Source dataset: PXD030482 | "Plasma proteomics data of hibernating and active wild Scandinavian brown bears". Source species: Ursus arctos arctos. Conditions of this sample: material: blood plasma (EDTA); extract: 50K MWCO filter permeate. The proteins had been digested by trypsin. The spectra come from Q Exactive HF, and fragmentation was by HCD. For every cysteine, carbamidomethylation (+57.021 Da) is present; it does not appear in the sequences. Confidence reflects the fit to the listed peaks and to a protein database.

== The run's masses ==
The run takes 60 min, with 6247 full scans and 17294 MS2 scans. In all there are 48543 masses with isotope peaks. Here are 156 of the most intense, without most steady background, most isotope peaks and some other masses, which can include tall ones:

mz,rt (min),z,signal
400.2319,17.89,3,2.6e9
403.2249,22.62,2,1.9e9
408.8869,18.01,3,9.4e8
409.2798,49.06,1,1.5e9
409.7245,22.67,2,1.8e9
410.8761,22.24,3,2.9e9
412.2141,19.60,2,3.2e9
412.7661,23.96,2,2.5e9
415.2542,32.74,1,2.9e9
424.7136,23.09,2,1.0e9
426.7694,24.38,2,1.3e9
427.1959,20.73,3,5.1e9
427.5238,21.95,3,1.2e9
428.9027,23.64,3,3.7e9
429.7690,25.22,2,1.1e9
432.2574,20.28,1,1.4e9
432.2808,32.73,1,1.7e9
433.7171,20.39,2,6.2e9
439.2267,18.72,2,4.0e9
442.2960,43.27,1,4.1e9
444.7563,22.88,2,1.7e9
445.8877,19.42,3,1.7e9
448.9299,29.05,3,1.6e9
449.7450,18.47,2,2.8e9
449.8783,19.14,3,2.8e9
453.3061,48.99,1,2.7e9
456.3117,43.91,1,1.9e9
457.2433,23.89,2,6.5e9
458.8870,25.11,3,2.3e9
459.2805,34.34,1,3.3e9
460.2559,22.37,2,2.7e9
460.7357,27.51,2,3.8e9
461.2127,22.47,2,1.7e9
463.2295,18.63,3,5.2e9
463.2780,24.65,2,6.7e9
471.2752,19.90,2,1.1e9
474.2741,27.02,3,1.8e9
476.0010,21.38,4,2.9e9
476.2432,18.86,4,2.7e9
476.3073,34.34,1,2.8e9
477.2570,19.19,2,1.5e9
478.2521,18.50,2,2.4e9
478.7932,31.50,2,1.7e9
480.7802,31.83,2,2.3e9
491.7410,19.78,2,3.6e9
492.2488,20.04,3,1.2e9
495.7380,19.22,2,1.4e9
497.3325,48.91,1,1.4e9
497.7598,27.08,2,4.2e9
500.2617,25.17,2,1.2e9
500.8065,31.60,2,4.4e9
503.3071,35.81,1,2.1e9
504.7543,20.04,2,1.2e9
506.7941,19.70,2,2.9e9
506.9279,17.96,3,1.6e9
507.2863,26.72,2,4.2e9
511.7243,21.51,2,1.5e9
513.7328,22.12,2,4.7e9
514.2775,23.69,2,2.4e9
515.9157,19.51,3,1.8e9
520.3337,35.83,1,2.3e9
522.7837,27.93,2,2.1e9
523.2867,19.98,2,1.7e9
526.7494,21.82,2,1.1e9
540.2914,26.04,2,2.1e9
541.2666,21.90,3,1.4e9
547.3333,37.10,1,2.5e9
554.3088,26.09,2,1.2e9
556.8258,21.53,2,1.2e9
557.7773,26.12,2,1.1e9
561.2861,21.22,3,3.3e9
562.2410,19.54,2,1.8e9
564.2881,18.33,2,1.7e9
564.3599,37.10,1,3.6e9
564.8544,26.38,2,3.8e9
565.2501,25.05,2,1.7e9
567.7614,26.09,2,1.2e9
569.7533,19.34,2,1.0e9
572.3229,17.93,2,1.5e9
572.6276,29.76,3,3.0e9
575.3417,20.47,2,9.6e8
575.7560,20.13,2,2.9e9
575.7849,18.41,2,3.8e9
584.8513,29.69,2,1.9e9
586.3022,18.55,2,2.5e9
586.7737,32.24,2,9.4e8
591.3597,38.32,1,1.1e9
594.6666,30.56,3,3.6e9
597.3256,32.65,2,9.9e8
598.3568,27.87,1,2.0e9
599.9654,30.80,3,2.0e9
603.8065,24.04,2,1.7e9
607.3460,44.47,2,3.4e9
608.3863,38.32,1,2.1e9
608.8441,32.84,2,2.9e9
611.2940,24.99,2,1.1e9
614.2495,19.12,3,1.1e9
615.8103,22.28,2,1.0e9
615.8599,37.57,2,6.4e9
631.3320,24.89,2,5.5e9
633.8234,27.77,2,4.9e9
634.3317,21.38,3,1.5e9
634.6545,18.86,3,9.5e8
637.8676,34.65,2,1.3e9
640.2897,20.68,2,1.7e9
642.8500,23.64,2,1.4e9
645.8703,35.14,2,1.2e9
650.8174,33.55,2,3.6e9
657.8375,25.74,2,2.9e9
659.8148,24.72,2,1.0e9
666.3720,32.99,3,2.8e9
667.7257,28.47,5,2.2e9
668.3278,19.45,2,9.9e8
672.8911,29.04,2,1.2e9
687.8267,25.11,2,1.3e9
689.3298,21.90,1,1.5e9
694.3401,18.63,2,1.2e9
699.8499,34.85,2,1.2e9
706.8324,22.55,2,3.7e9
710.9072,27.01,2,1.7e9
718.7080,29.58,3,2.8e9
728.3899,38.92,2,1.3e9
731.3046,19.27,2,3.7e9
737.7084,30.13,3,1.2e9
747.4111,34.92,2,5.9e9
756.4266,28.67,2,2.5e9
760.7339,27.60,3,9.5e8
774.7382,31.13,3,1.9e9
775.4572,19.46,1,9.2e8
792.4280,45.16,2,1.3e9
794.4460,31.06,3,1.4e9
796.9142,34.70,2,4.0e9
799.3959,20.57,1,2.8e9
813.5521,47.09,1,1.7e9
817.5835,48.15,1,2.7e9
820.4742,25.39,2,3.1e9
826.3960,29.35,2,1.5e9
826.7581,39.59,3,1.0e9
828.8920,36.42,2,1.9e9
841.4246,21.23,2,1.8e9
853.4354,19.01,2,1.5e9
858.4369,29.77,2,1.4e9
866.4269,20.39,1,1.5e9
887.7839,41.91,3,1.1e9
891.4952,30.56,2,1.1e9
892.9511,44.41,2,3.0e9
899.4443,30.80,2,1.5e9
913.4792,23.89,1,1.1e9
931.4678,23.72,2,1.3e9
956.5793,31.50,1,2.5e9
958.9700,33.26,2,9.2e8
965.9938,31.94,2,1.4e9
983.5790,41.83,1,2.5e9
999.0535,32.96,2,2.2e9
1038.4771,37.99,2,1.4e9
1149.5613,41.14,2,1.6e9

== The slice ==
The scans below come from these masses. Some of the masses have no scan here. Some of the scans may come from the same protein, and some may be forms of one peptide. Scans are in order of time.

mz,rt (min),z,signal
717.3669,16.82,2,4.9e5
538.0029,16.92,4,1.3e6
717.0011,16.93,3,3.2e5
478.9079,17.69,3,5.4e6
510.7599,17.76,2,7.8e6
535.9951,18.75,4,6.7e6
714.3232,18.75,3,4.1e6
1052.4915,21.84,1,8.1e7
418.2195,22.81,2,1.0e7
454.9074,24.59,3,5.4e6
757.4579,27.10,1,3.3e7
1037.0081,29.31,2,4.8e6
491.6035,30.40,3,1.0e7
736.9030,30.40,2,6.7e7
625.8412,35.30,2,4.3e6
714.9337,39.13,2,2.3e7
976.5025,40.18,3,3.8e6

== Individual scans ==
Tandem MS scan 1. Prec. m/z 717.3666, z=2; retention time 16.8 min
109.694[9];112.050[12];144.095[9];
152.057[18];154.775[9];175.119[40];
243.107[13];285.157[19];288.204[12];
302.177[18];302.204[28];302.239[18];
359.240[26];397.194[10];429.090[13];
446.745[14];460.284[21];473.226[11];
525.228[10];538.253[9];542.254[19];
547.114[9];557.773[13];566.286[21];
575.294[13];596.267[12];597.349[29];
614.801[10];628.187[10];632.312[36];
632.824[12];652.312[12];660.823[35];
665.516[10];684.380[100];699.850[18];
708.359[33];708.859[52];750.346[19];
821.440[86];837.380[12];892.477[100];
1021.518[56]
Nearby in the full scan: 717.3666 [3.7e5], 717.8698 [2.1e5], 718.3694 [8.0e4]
Matches: {"LGNQEAHSHTALR": "99%"}
From: Serpin family F member 2 (SERPINF2, A0A452RKW1, Ursus americanus)
Fragment annotation: 175.119 -> y1 | 288.204 -> y2 | 359.240 -> y3 | 460.284 -> y4 | 597.349 -> y5 | 684.380 -> y6 | 821.440 -> y7 | 892.477 -> y8 | 446.745 -> y8 2+ | 1021.518 -> y9 | 575.294 -> y10 2+ | 632.312 -> y11 2+ | 660.823 -> y12 2+ | 285.157 -> b3 | 542.254 -> b5 | 750.346 -> b7 | 837.380 -> b8 | 538.253 -> b10 2+ | 566.286 -> y10-H2O 2+ | 652.312 -> y12-NH3 2+ | 525.228 -> b5-NH3 | 596.267 -> b6-NH3 | 708.359 -> parent-H2O 2+ | 708.859 -> parent-NH3 2+ | 243.107 -> internal NQ

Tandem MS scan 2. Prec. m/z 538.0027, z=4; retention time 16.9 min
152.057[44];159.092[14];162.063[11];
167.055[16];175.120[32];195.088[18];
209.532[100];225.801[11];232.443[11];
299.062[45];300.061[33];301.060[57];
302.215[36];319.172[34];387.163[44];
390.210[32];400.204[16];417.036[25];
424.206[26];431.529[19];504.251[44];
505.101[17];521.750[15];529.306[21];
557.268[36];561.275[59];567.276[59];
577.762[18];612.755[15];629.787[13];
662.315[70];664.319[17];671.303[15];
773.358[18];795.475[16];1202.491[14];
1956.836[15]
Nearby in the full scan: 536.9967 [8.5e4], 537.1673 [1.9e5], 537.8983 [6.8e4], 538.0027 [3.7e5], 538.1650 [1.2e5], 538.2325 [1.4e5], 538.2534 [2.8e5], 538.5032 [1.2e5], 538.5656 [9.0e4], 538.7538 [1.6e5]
Matches: {"RDDLGKGGNEESTQTGNAGSR": "99%"}
From: Superoxide dismutase [Cu-Zn] (SOD1, A0A452QYE4, Ursus americanus)
Fragment annotation: 175.120 -> y1 | 319.172 -> y3 | 390.210 -> y4 | 504.251 -> y5 | 561.275 -> y6 | 387.163 -> b3 | 557.268 -> b5 | 400.204 -> b8 2+ | 521.750 -> b10 2+ | 629.787 -> b12 2+ | 773.358 -> y8-NH3 | 577.762 -> b11-NH3 2+ | 671.303 -> b13-H2O 2+

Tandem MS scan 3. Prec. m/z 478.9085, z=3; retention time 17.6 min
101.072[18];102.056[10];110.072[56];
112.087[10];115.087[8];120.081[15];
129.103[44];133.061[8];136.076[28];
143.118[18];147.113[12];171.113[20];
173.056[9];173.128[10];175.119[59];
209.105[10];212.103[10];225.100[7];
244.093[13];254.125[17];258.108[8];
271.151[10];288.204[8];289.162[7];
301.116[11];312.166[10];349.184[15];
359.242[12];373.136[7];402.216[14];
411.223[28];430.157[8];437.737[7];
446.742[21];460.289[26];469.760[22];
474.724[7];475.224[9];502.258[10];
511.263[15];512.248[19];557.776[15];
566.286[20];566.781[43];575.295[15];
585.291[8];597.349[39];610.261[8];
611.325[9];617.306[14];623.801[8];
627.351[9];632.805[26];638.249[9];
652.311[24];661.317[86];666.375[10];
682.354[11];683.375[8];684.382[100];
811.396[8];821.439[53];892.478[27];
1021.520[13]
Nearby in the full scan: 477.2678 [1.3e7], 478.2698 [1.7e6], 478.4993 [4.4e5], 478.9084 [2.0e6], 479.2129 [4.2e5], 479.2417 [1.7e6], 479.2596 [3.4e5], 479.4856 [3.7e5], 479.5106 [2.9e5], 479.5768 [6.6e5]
Against scan 1, this peptide measures about 0.99 Da heavier. Recurring here: scan 1's y4, y5, y6, y7, y8, y8 2+, y9 and y10 2+. Moved by the same mass, divided by the ion's charge: scan 1's y11 2+ to 632.805, y12 2+ to 661.317.
Matches: {"LGN[Deamidated]QEAHSHTALR": "98%"}
From: Serpin family F member 2 (SERPINF2, A0A452RKW1, Ursus americanus)
Fragment annotation: 175.119 -> y1 | 288.204 -> y2 | 359.242 -> y3 | 460.289 -> y4 | 597.349 -> y5 | 684.382 -> y6 | 821.439 -> y7 | 411.223 -> y7 2+ | 892.478 -> y8 | 446.742 -> y8 2+ | 1021.520 -> y9 | 511.263 -> y9 2+ | 575.295 -> y10 2+ | 632.805 -> y11 2+ | 661.317 -> y12 2+ | 171.113 -> b2 | 666.375 -> y6-H2O | 402.216 -> y7-H2O 2+ | 437.737 -> y8-H2O 2+ | 502.258 -> y9-H2O 2+ | 566.286 -> y10-H2O 2+ | 566.781 -> y10-NH3 2+ | 623.801 -> y11-H2O 2+ | 652.311 -> y12-H2O 2+ | 143.118 -> a2 | 173.056 -> internal GN[Deamidated] | 209.105 -> internal AH | 225.100 -> internal HS | 244.093 -> internal N[Deamidated]Q | 258.108 -> internal QE | 301.116 -> internal GN[Deamidated]Q | 373.136 -> internal N[Deamidated]QE | 430.157 -> internal GN[Deamidated]QE | 101.072 -> Imm-Q | 102.056 -> Imm-E | 110.072 -> Imm-H | 112.087 -> Imm-R-NH3

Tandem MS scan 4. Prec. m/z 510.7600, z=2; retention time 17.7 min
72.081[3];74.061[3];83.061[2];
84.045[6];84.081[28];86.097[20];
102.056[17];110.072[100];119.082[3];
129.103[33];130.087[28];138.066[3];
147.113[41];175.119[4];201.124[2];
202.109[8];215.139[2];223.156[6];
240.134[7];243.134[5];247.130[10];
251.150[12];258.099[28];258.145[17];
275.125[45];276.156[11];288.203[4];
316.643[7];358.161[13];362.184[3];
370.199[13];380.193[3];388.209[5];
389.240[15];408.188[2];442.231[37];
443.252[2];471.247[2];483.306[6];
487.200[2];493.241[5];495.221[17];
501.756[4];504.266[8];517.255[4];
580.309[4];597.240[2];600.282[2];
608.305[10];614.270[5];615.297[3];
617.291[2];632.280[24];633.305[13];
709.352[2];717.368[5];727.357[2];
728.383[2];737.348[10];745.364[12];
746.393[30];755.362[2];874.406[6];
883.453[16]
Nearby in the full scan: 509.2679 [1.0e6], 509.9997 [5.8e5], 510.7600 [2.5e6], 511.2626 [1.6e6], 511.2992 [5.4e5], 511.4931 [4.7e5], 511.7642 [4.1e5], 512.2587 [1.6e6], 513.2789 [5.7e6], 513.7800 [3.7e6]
Matches: {"HHLEDLEK": "99%"}
From: Serpin family G member 1 (SERPING1, A0A452R6N4, Ursus americanus)
Fragment annotation: 147.113 -> y1 | 276.156 -> y2 | 389.240 -> y3 | 504.266 -> y4 | 633.305 -> y5 | 746.393 -> y6 | 883.453 -> y7 | 442.231 -> y7 2+ | 275.125 -> b2 | 388.209 -> b3 | 517.255 -> b4 | 632.280 -> b5 | 316.643 -> b5 2+ | 745.364 -> b6 | 874.406 -> b7 | 129.103 -> y1-H2O | 130.087 -> y1-NH3 | 258.145 -> y2-H2O | 615.297 -> y5-H2O | 728.383 -> y6-H2O | 370.199 -> b3-H2O | 614.270 -> b5-H2O | 727.357 -> b6-H2O | 247.130 -> a2 | 717.368 -> a6 | 501.756 -> parent-H2O 2+ | 215.139 -> internal LE-CO | 223.156 -> internal HL-CO | 243.134 -> internal LE | 251.150 -> internal HL | 358.161 -> internal LED | 362.184 -> internal HLE-H2O | 380.193 -> internal HLE | 471.247 -> internal LEDL | 495.221 -> internal HLED | 84.045 -> Imm-E-H2O | 84.081 -> Imm-K-NH3 | 86.097 -> Imm-L/I | 102.056 -> Imm-E | 110.072 -> Imm-H

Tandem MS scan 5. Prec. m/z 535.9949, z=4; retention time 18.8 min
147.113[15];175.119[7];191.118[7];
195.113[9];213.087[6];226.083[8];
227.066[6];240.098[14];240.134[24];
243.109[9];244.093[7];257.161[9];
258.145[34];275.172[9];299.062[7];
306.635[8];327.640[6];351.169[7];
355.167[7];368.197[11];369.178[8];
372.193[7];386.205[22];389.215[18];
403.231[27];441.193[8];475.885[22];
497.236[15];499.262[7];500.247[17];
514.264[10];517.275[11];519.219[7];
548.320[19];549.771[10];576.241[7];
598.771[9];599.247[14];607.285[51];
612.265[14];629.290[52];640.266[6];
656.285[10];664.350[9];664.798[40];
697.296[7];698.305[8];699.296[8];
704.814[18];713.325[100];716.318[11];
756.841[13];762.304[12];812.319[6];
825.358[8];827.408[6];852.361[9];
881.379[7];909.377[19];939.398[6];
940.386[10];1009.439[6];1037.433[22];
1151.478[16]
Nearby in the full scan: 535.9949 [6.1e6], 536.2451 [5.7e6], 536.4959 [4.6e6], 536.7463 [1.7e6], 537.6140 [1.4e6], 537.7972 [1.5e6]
Matches: {"KEQQDSPDDRDYFQNQK": "99%"}
From: Serpin family F member 2 (SERPINF2, A0A452RKW1, Ursus americanus)
Fragment annotation: 147.113 -> y1 | 275.172 -> y2 | 389.215 -> y3 | 195.113 -> y3 2+ | 517.275 -> y4 | 827.408 -> y6 | 549.771 -> y8 2+ | 607.285 -> y9 2+ | 664.798 -> y10 2+ | 713.325 -> y11 2+ | 475.885 -> y11 3+ | 756.841 -> y12 2+ | 258.145 -> b2 | 386.205 -> b3 | 514.264 -> b4 | 629.290 -> b5 | 716.318 -> b6 | 257.161 -> y2-H2O | 499.262 -> y4-H2O | 500.247 -> y4-NH3 | 598.771 -> y9-NH3 2+ | 656.285 -> y10-NH3 2+ | 704.814 -> y11-NH3 2+ | 240.134 -> b2-H2O | 368.197 -> b3-H2O | 369.178 -> b3-NH3 | 497.236 -> b4-NH3 | 612.265 -> b5-NH3 | 306.635 -> b5-NH3 2+ | 698.305 -> b6-H2O | 699.296 -> b6-NH3 | 213.087 -> internal PD | 243.109 -> internal QN | 244.093 -> internal QD | 599.247 -> internal PDDRD | 762.304 -> internal PDDRDY

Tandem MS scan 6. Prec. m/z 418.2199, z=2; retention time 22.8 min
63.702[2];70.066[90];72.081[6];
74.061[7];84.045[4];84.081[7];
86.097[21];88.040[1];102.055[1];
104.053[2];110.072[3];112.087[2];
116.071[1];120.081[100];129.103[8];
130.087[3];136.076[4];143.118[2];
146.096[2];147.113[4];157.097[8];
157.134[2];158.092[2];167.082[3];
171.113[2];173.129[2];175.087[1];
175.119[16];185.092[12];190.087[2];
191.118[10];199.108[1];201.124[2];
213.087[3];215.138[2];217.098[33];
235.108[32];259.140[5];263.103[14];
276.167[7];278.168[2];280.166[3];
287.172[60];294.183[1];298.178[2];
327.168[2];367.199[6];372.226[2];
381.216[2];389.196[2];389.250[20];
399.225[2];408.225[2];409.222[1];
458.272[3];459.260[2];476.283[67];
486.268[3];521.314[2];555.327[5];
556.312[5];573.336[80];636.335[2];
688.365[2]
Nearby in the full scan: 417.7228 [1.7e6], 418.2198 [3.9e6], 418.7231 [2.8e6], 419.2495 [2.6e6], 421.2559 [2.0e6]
Matches: {"FDPSLTR": "99%"}
From: Serpin family F member 2 (SERPINF2, A0A452RKW1, Ursus americanus)
Fragment annotation: 175.119 -> y1 | 276.167 -> y2 | 389.250 -> y3 | 476.283 -> y4 | 573.336 -> y5 | 287.172 -> y5 2+ | 688.365 -> y6 | 263.103 -> b2 | 158.092 -> y1-NH3 | 259.140 -> y2-NH3 | 372.226 -> y3-NH3 | 458.272 -> y4-H2O | 459.260 -> y4-NH3 | 555.327 -> y5-H2O | 556.312 -> y5-NH3 | 278.168 -> y5-H2O 2+ | 235.108 -> a2 | 157.097 -> internal PS-CO | 167.082 -> internal PS-H2O | 173.129 -> internal SL-CO | 185.092 -> internal PS | 201.124 -> internal SL | 213.087 -> internal DP | 215.138 -> internal LT | 280.166 -> internal PSL-H2O | 298.178 -> internal PSL | 399.225 -> internal PSLT | 70.066 -> Imm-P | 74.061 -> Imm-T | 86.097 -> Imm-L/I | 88.040 -> Imm-D | 112.087 -> Imm-R-NH3 | 120.081 -> Imm-F

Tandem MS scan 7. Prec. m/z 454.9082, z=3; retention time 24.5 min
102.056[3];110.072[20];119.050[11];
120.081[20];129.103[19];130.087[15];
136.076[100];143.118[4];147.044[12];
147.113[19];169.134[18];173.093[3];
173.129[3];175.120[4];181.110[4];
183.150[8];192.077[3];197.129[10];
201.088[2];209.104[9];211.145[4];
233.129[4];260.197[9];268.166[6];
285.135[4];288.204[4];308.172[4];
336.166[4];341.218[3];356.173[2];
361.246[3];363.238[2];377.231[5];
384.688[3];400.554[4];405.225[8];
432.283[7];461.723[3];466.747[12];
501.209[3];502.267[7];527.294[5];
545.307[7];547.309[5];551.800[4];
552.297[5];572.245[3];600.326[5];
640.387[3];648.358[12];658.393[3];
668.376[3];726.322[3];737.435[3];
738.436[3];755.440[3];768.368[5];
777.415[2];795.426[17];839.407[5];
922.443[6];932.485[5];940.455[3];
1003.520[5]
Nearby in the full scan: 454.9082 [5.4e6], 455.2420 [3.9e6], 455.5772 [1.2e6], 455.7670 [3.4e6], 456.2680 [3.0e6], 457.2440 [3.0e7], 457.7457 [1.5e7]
Matches: {"YPVAHFTDATLK": "99%"}
From: Serpin family G member 1 (SERPING1, A0A452R6N4, Ursus americanus)
Fragment annotation: 147.113 -> y1 | 260.197 -> y2 | 361.246 -> y3 | 432.283 -> y4 | 547.309 -> y5 | 648.358 -> y6 | 795.426 -> y7 | 932.485 -> y8 | 466.747 -> y8 2+ | 1003.520 -> y9 | 502.267 -> y9 2+ | 551.800 -> y10 2+ | 600.326 -> y11 2+ | 400.554 -> y11 3+ | 129.103 -> y1-H2O | 130.087 -> y1-NH3 | 777.415 -> y7-H2O | 233.129 -> a2 | 169.134 -> internal PV-CO | 173.093 -> internal AT | 181.110 -> internal AH-CO | 197.129 -> internal PV | 209.104 -> internal AH | 268.166 -> internal PVA | 285.135 -> internal HF | 308.172 -> internal VAH | 356.173 -> internal AHF | 405.225 -> internal PVAH | 501.209 -> internal HFTD | 552.297 -> internal PVAHF | 110.072 -> Imm-H | 120.081 -> Imm-F | 136.076 -> Imm-Y

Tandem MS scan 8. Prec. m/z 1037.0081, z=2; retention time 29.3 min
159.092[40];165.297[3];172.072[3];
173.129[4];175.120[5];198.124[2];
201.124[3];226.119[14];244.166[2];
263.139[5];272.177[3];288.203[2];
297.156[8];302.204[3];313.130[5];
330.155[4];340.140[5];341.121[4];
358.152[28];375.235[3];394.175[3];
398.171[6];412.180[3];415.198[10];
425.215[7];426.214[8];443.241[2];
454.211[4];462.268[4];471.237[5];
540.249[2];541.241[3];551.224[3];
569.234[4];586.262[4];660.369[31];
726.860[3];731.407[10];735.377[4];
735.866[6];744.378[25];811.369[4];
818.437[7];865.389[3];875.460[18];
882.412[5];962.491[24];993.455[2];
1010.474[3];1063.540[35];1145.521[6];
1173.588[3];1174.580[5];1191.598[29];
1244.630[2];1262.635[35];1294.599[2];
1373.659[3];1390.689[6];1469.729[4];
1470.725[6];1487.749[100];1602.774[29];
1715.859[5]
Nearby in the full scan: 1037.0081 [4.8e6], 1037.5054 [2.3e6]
Matches: {"GNWLDPQAQTSGSAPTSSLR": "99%"}
From: Sex hormone-binding globulin (SHBG, A0A452QA18, Ursus americanus)
Fragment annotation: 175.120 -> y1 | 288.203 -> y2 | 375.235 -> y3 | 462.268 -> y4 | 660.369 -> y6 | 731.407 -> y7 | 818.437 -> y8 | 875.460 -> y9 | 962.491 -> y10 | 1063.540 -> y11 | 1191.598 -> y12 | 1262.635 -> y13 | 1390.689 -> y14 | 1487.749 -> y15 | 744.378 -> y15 2+ | 1602.774 -> y16 | 1715.859 -> y17 | 172.072 -> b2 | 358.152 -> b3 | 471.237 -> b4 | 586.262 -> b5 | 811.369 -> b7 | 882.412 -> b8 | 1010.474 -> b9 | 1173.588 -> y12-H2O | 1174.580 -> y12-NH3 | 1244.630 -> y13-H2O | 1373.659 -> y14-NH3 | 1469.729 -> y15-H2O | 1470.725 -> y15-NH3 | 735.377 -> y15-H2O 2+ | 735.866 -> y15-NH3 2+ | 340.140 -> b3-H2O | 341.121 -> b3-NH3 | 454.211 -> b4-NH3 | 569.234 -> b5-NH3 | 865.389 -> b8-NH3 | 330.155 -> a3 | 443.241 -> a4 | 173.129 -> internal SL-CO | 198.124 -> internal PQ-CO | 201.124 -> internal SL | 226.119 -> internal PQ | 297.156 -> internal PQA | 412.180 -> internal DPQA | 415.198 -> internal WLD | 425.215 -> internal PQAQ | 159.092 -> Imm-W

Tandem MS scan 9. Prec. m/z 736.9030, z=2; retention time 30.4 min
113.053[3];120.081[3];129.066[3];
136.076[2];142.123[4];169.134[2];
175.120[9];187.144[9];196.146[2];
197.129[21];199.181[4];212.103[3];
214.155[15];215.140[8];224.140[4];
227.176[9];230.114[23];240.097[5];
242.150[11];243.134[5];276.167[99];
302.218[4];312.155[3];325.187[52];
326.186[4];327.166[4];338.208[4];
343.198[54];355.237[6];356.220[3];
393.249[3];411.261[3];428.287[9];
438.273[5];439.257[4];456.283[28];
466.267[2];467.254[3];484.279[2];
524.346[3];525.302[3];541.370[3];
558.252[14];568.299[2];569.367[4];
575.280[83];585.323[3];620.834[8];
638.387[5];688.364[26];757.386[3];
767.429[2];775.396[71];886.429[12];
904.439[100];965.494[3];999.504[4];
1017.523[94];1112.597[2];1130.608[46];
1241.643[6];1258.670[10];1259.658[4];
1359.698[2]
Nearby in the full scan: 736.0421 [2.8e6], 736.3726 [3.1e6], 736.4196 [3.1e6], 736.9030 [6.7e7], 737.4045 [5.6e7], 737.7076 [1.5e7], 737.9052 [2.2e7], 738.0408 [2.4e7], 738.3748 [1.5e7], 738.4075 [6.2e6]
Matches: {"ITQLLESLPSDTR": "99%"}
From: Serpin family G member 1 (SERPING1, A0A452R6N4, Ursus americanus)
Fragment annotation: 175.120 -> y1 | 276.167 -> y2 | 575.280 -> y5 | 688.364 -> y6 | 775.396 -> y7 | 904.439 -> y8 | 1017.523 -> y9 | 1130.608 -> y10 | 1258.670 -> y11 | 215.140 -> b2 | 343.198 -> b3 | 456.283 -> b4 | 569.367 -> b5 | 558.252 -> y5-NH3 | 757.386 -> y7-H2O | 886.429 -> y8-H2O | 999.504 -> y9-H2O | 1112.597 -> y10-H2O | 1241.643 -> y11-NH3 | 620.834 -> y11-H2O 2+ | 197.129 -> b2-H2O | 325.187 -> b3-H2O | 438.273 -> b4-H2O | 439.257 -> b4-NH3 | 767.429 -> b7-H2O | 187.144 -> a2 | 428.287 -> a4 | 541.370 -> a5 | 199.181 -> internal LL-CO | 212.103 -> internal TQ-H2O | 214.155 -> internal QL-CO | 227.176 -> internal LL | 230.114 -> internal TQ | 242.150 -> internal QL | 243.134 -> internal LE | 338.208 -> internal LLE-H2O | 355.237 -> internal QLL | 356.220 -> internal LLE | 484.279 -> internal QLLE

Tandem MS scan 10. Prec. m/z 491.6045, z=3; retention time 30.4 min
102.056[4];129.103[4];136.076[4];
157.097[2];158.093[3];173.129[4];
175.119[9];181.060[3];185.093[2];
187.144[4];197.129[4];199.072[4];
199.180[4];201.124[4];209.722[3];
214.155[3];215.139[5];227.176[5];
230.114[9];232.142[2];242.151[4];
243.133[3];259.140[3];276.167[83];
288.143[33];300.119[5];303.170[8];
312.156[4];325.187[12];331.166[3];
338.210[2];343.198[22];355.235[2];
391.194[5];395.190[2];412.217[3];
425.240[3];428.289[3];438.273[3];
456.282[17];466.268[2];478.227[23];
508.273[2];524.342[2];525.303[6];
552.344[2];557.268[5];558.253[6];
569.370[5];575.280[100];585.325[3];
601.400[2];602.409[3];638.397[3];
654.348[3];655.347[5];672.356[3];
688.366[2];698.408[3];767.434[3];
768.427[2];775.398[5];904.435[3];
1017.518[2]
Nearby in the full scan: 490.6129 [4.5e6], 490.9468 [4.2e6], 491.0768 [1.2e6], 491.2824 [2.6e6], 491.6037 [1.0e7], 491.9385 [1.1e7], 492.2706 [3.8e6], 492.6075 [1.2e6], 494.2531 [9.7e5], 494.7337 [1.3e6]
Same neutral mass as scan 9, in a different charge state and at about the same time. Recurring here: that scan's b5, y1, y2, y5, y6, y7, y8 and y9.
Matches: {"ITQLLESLPSDTR": "99%"}
From: Serpin family G member 1 (SERPING1, A0A452R6N4, Ursus americanus)
Fragment annotation: 175.119 -> y1 | 276.167 -> y2 | 391.194 -> y3 | 478.227 -> y4 | 575.280 -> y5 | 288.143 -> y5 2+ | 688.366 -> y6 | 775.398 -> y7 | 904.435 -> y8 | 1017.518 -> y9 | 215.139 -> b2 | 343.198 -> b3 | 456.282 -> b4 | 569.370 -> b5 | 698.408 -> b6 | 158.093 -> y1-NH3 | 259.140 -> y2-NH3 | 557.268 -> y5-H2O | 558.253 -> y5-NH3 | 197.129 -> b2-H2O | 325.187 -> b3-H2O | 438.273 -> b4-H2O | 552.344 -> b5-NH3 | 767.434 -> b7-H2O | 187.144 -> a2 | 428.289 -> a4 | 157.097 -> internal PS-CO | 173.129 -> internal SL-CO | 185.093 -> internal PS | 199.180 -> internal LL-CO | 201.124 -> internal SL | 214.155 -> internal QL-CO | 227.176 -> internal LL | 230.114 -> internal TQ | 242.151 -> internal QL | 243.133 -> internal LE | 300.119 -> internal PSD | 355.235 -> internal QLL | 102.056 -> Imm-E

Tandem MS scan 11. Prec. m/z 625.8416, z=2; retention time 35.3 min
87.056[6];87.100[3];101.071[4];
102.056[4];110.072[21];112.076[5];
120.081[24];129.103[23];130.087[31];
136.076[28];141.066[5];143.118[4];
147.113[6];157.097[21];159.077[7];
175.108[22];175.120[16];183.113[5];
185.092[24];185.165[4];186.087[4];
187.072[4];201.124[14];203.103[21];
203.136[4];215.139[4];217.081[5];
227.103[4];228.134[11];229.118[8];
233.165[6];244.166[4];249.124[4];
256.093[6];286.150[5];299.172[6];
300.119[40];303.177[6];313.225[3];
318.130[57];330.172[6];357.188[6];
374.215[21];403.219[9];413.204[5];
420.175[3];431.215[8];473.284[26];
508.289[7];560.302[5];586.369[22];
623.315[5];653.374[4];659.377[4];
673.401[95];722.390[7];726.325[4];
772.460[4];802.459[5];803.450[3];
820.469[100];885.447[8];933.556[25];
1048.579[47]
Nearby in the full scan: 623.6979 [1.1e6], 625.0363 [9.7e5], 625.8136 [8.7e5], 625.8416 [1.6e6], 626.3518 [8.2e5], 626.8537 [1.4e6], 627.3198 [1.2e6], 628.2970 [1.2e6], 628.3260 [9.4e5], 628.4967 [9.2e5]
Matches: {"TTDLFSLVAQR": "99%"}
From: Serpin family F member 2 (SERPINF2, A0A452RKW1, Ursus americanus)
Fragment annotation: 175.120 -> y1 | 303.177 -> y2 | 374.215 -> y3 | 473.284 -> y4 | 586.369 -> y5 | 673.401 -> y6 | 820.469 -> y7 | 933.556 -> y8 | 1048.579 -> y9 | 203.103 -> b2 | 318.130 -> b3 | 431.215 -> b4 | 286.150 -> y2-NH3 | 357.188 -> y3-NH3 | 802.459 -> y7-H2O | 803.450 -> y7-NH3 | 185.092 -> b2-H2O | 300.119 -> b3-H2O | 413.204 -> b4-H2O | 175.108 -> a2 | 403.219 -> a4 | 183.113 -> internal SL-H2O | 201.124 -> internal SL | 217.081 -> internal TD | 229.118 -> internal DL | 299.172 -> internal VAQ | 101.071 -> Imm-Q | 120.081 -> Imm-F

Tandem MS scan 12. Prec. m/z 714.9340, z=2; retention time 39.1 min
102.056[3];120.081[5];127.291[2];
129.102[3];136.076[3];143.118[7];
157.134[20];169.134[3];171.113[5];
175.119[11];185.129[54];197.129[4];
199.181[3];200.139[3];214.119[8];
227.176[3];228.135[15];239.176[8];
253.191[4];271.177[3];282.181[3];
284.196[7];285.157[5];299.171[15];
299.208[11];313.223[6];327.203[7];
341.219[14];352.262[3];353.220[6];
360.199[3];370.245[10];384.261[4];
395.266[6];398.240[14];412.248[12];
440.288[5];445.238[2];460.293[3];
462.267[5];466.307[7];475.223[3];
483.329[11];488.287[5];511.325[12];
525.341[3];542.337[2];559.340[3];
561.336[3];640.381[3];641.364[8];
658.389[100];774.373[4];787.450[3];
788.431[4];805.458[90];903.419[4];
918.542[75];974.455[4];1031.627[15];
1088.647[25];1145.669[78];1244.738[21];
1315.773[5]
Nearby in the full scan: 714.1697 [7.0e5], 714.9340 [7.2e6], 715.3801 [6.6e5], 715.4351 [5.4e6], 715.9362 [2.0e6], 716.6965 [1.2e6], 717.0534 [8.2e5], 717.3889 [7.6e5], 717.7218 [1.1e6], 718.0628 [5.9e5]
Matches: {"IAVGGLLFPVSSLR": "99%"}
From: Sex hormone-binding globulin (SHBG, A0A452QA18, Ursus americanus)
Fragment annotation: 175.119 -> y1 | 462.267 -> y4 | 561.336 -> y5 | 658.389 -> y6 | 805.458 -> y7 | 918.542 -> y8 | 1031.627 -> y9 | 1088.647 -> y10 | 1145.669 -> y11 | 1244.738 -> y12 | 1315.773 -> y13 | 185.129 -> b2 | 284.196 -> b3 | 341.219 -> b4 | 398.240 -> b5 | 511.325 -> b6 | 271.177 -> y2-NH3 | 445.238 -> y4-NH3 | 640.381 -> y6-H2O | 641.364 -> y6-NH3 | 787.450 -> y7-H2O | 788.431 -> y7-NH3 | 157.134 -> a2 | 313.223 -> a4 | 370.245 -> a5 | 483.329 -> a6 | 143.118 -> internal AV-CO | 169.134 -> internal PV-CO | 171.113 -> internal AV | 197.129 -> internal PV | 199.181 -> internal LL-CO | 214.119 -> internal VGG | 227.176 -> internal LL | 228.135 -> internal AVG | 285.157 -> internal AVGG | 327.203 -> internal VGGL | 120.081 -> Imm-F

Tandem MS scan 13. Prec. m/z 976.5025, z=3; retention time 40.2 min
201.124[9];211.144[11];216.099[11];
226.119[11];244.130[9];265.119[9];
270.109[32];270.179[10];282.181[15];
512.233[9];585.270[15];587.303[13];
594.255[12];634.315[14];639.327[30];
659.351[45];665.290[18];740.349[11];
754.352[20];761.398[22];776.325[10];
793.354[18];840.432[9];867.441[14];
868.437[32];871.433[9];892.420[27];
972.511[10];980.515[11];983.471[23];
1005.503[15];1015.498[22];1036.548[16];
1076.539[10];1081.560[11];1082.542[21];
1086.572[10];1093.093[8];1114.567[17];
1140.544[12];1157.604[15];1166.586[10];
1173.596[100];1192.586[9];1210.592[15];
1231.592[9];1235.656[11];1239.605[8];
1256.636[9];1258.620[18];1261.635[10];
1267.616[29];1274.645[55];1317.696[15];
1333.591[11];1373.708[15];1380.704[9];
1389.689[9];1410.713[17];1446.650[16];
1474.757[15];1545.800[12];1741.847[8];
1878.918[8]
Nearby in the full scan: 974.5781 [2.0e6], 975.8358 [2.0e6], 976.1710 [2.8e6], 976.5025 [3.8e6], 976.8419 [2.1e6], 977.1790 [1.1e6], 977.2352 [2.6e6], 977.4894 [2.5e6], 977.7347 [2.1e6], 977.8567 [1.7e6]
Matches: {"GFPIKEDFLEQSEQLFGAKPMSLTGR via the M+2 peak": "50%"}
From: Serpin family F member 2 (SERPINF2, A0A452RKW1, Ursus americanus), if the peptide is right
Fragment annotation: 761.398 -> y7 | 1878.918 -> y17 | 983.471 -> b17 2+ | 1231.592 -> b22-H2O 2+

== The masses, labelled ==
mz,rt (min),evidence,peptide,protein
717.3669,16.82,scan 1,LGNQEAHSHTALR,SERPINF2
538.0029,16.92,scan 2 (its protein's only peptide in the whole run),RDDLGKGGNEESTQTGNAGSR,SOD1 (rests on one peptide)
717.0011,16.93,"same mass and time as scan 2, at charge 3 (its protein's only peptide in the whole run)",RDDLGKGGNEESTQTGNAGSR,SOD1 (rests on one peptide)
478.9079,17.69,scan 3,LGN[Deamidated]QEAHSHTALR,SERPINF2
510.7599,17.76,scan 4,HHLEDLEK,SERPING1
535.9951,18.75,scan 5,KEQQDSPDDRDYFQNQK,SERPINF2
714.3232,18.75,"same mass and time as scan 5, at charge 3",KEQQDSPDDRDYFQNQK,SERPINF2
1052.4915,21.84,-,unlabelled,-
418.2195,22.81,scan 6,FDPSLTR,SERPINF2
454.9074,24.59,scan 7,YPVAHFTDATLK,SERPING1
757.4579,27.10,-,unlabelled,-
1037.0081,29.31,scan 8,GNWLDPQAQTSGSAPTSSLR,SHBG
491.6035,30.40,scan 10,ITQLLESLPSDTR,SERPING1
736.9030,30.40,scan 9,ITQLLESLPSDTR,SERPING1
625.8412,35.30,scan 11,TTDLFSLVAQR,SERPINF2
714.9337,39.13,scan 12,IAVGGLLFPVSSLR,SHBG
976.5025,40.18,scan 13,GFPIKEDFLEQSEQLFGAKPMSLTGR via the M+2 peak (uncertain),"SERPINF2, if the peptide is right"

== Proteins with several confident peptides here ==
- Scans 1, 3, 5, 6 and 11: 4 peptides of Serpin family F member 2 (SERPINF2, A0A452RKW1, Ursus americanus). These scans cover residues 52-64, 90-100, 245-251 and 445-461 of its 491 residues. Scan 13 may belong here too.
- Scans 4, 7, 9 and 10: 3 peptides of Serpin family G member 1 (SERPING1, A0A452R6N4, Ursus americanus). These scans cover residues 275-287, 342-353 and 377-384 of its 512 residues.
- Scans 8 and 12: 2 peptides of Sex hormone-binding globulin (SHBG, A0A452QA18, Ursus americanus). These scans cover residues 172-185 and 199-218 of its 404 residues.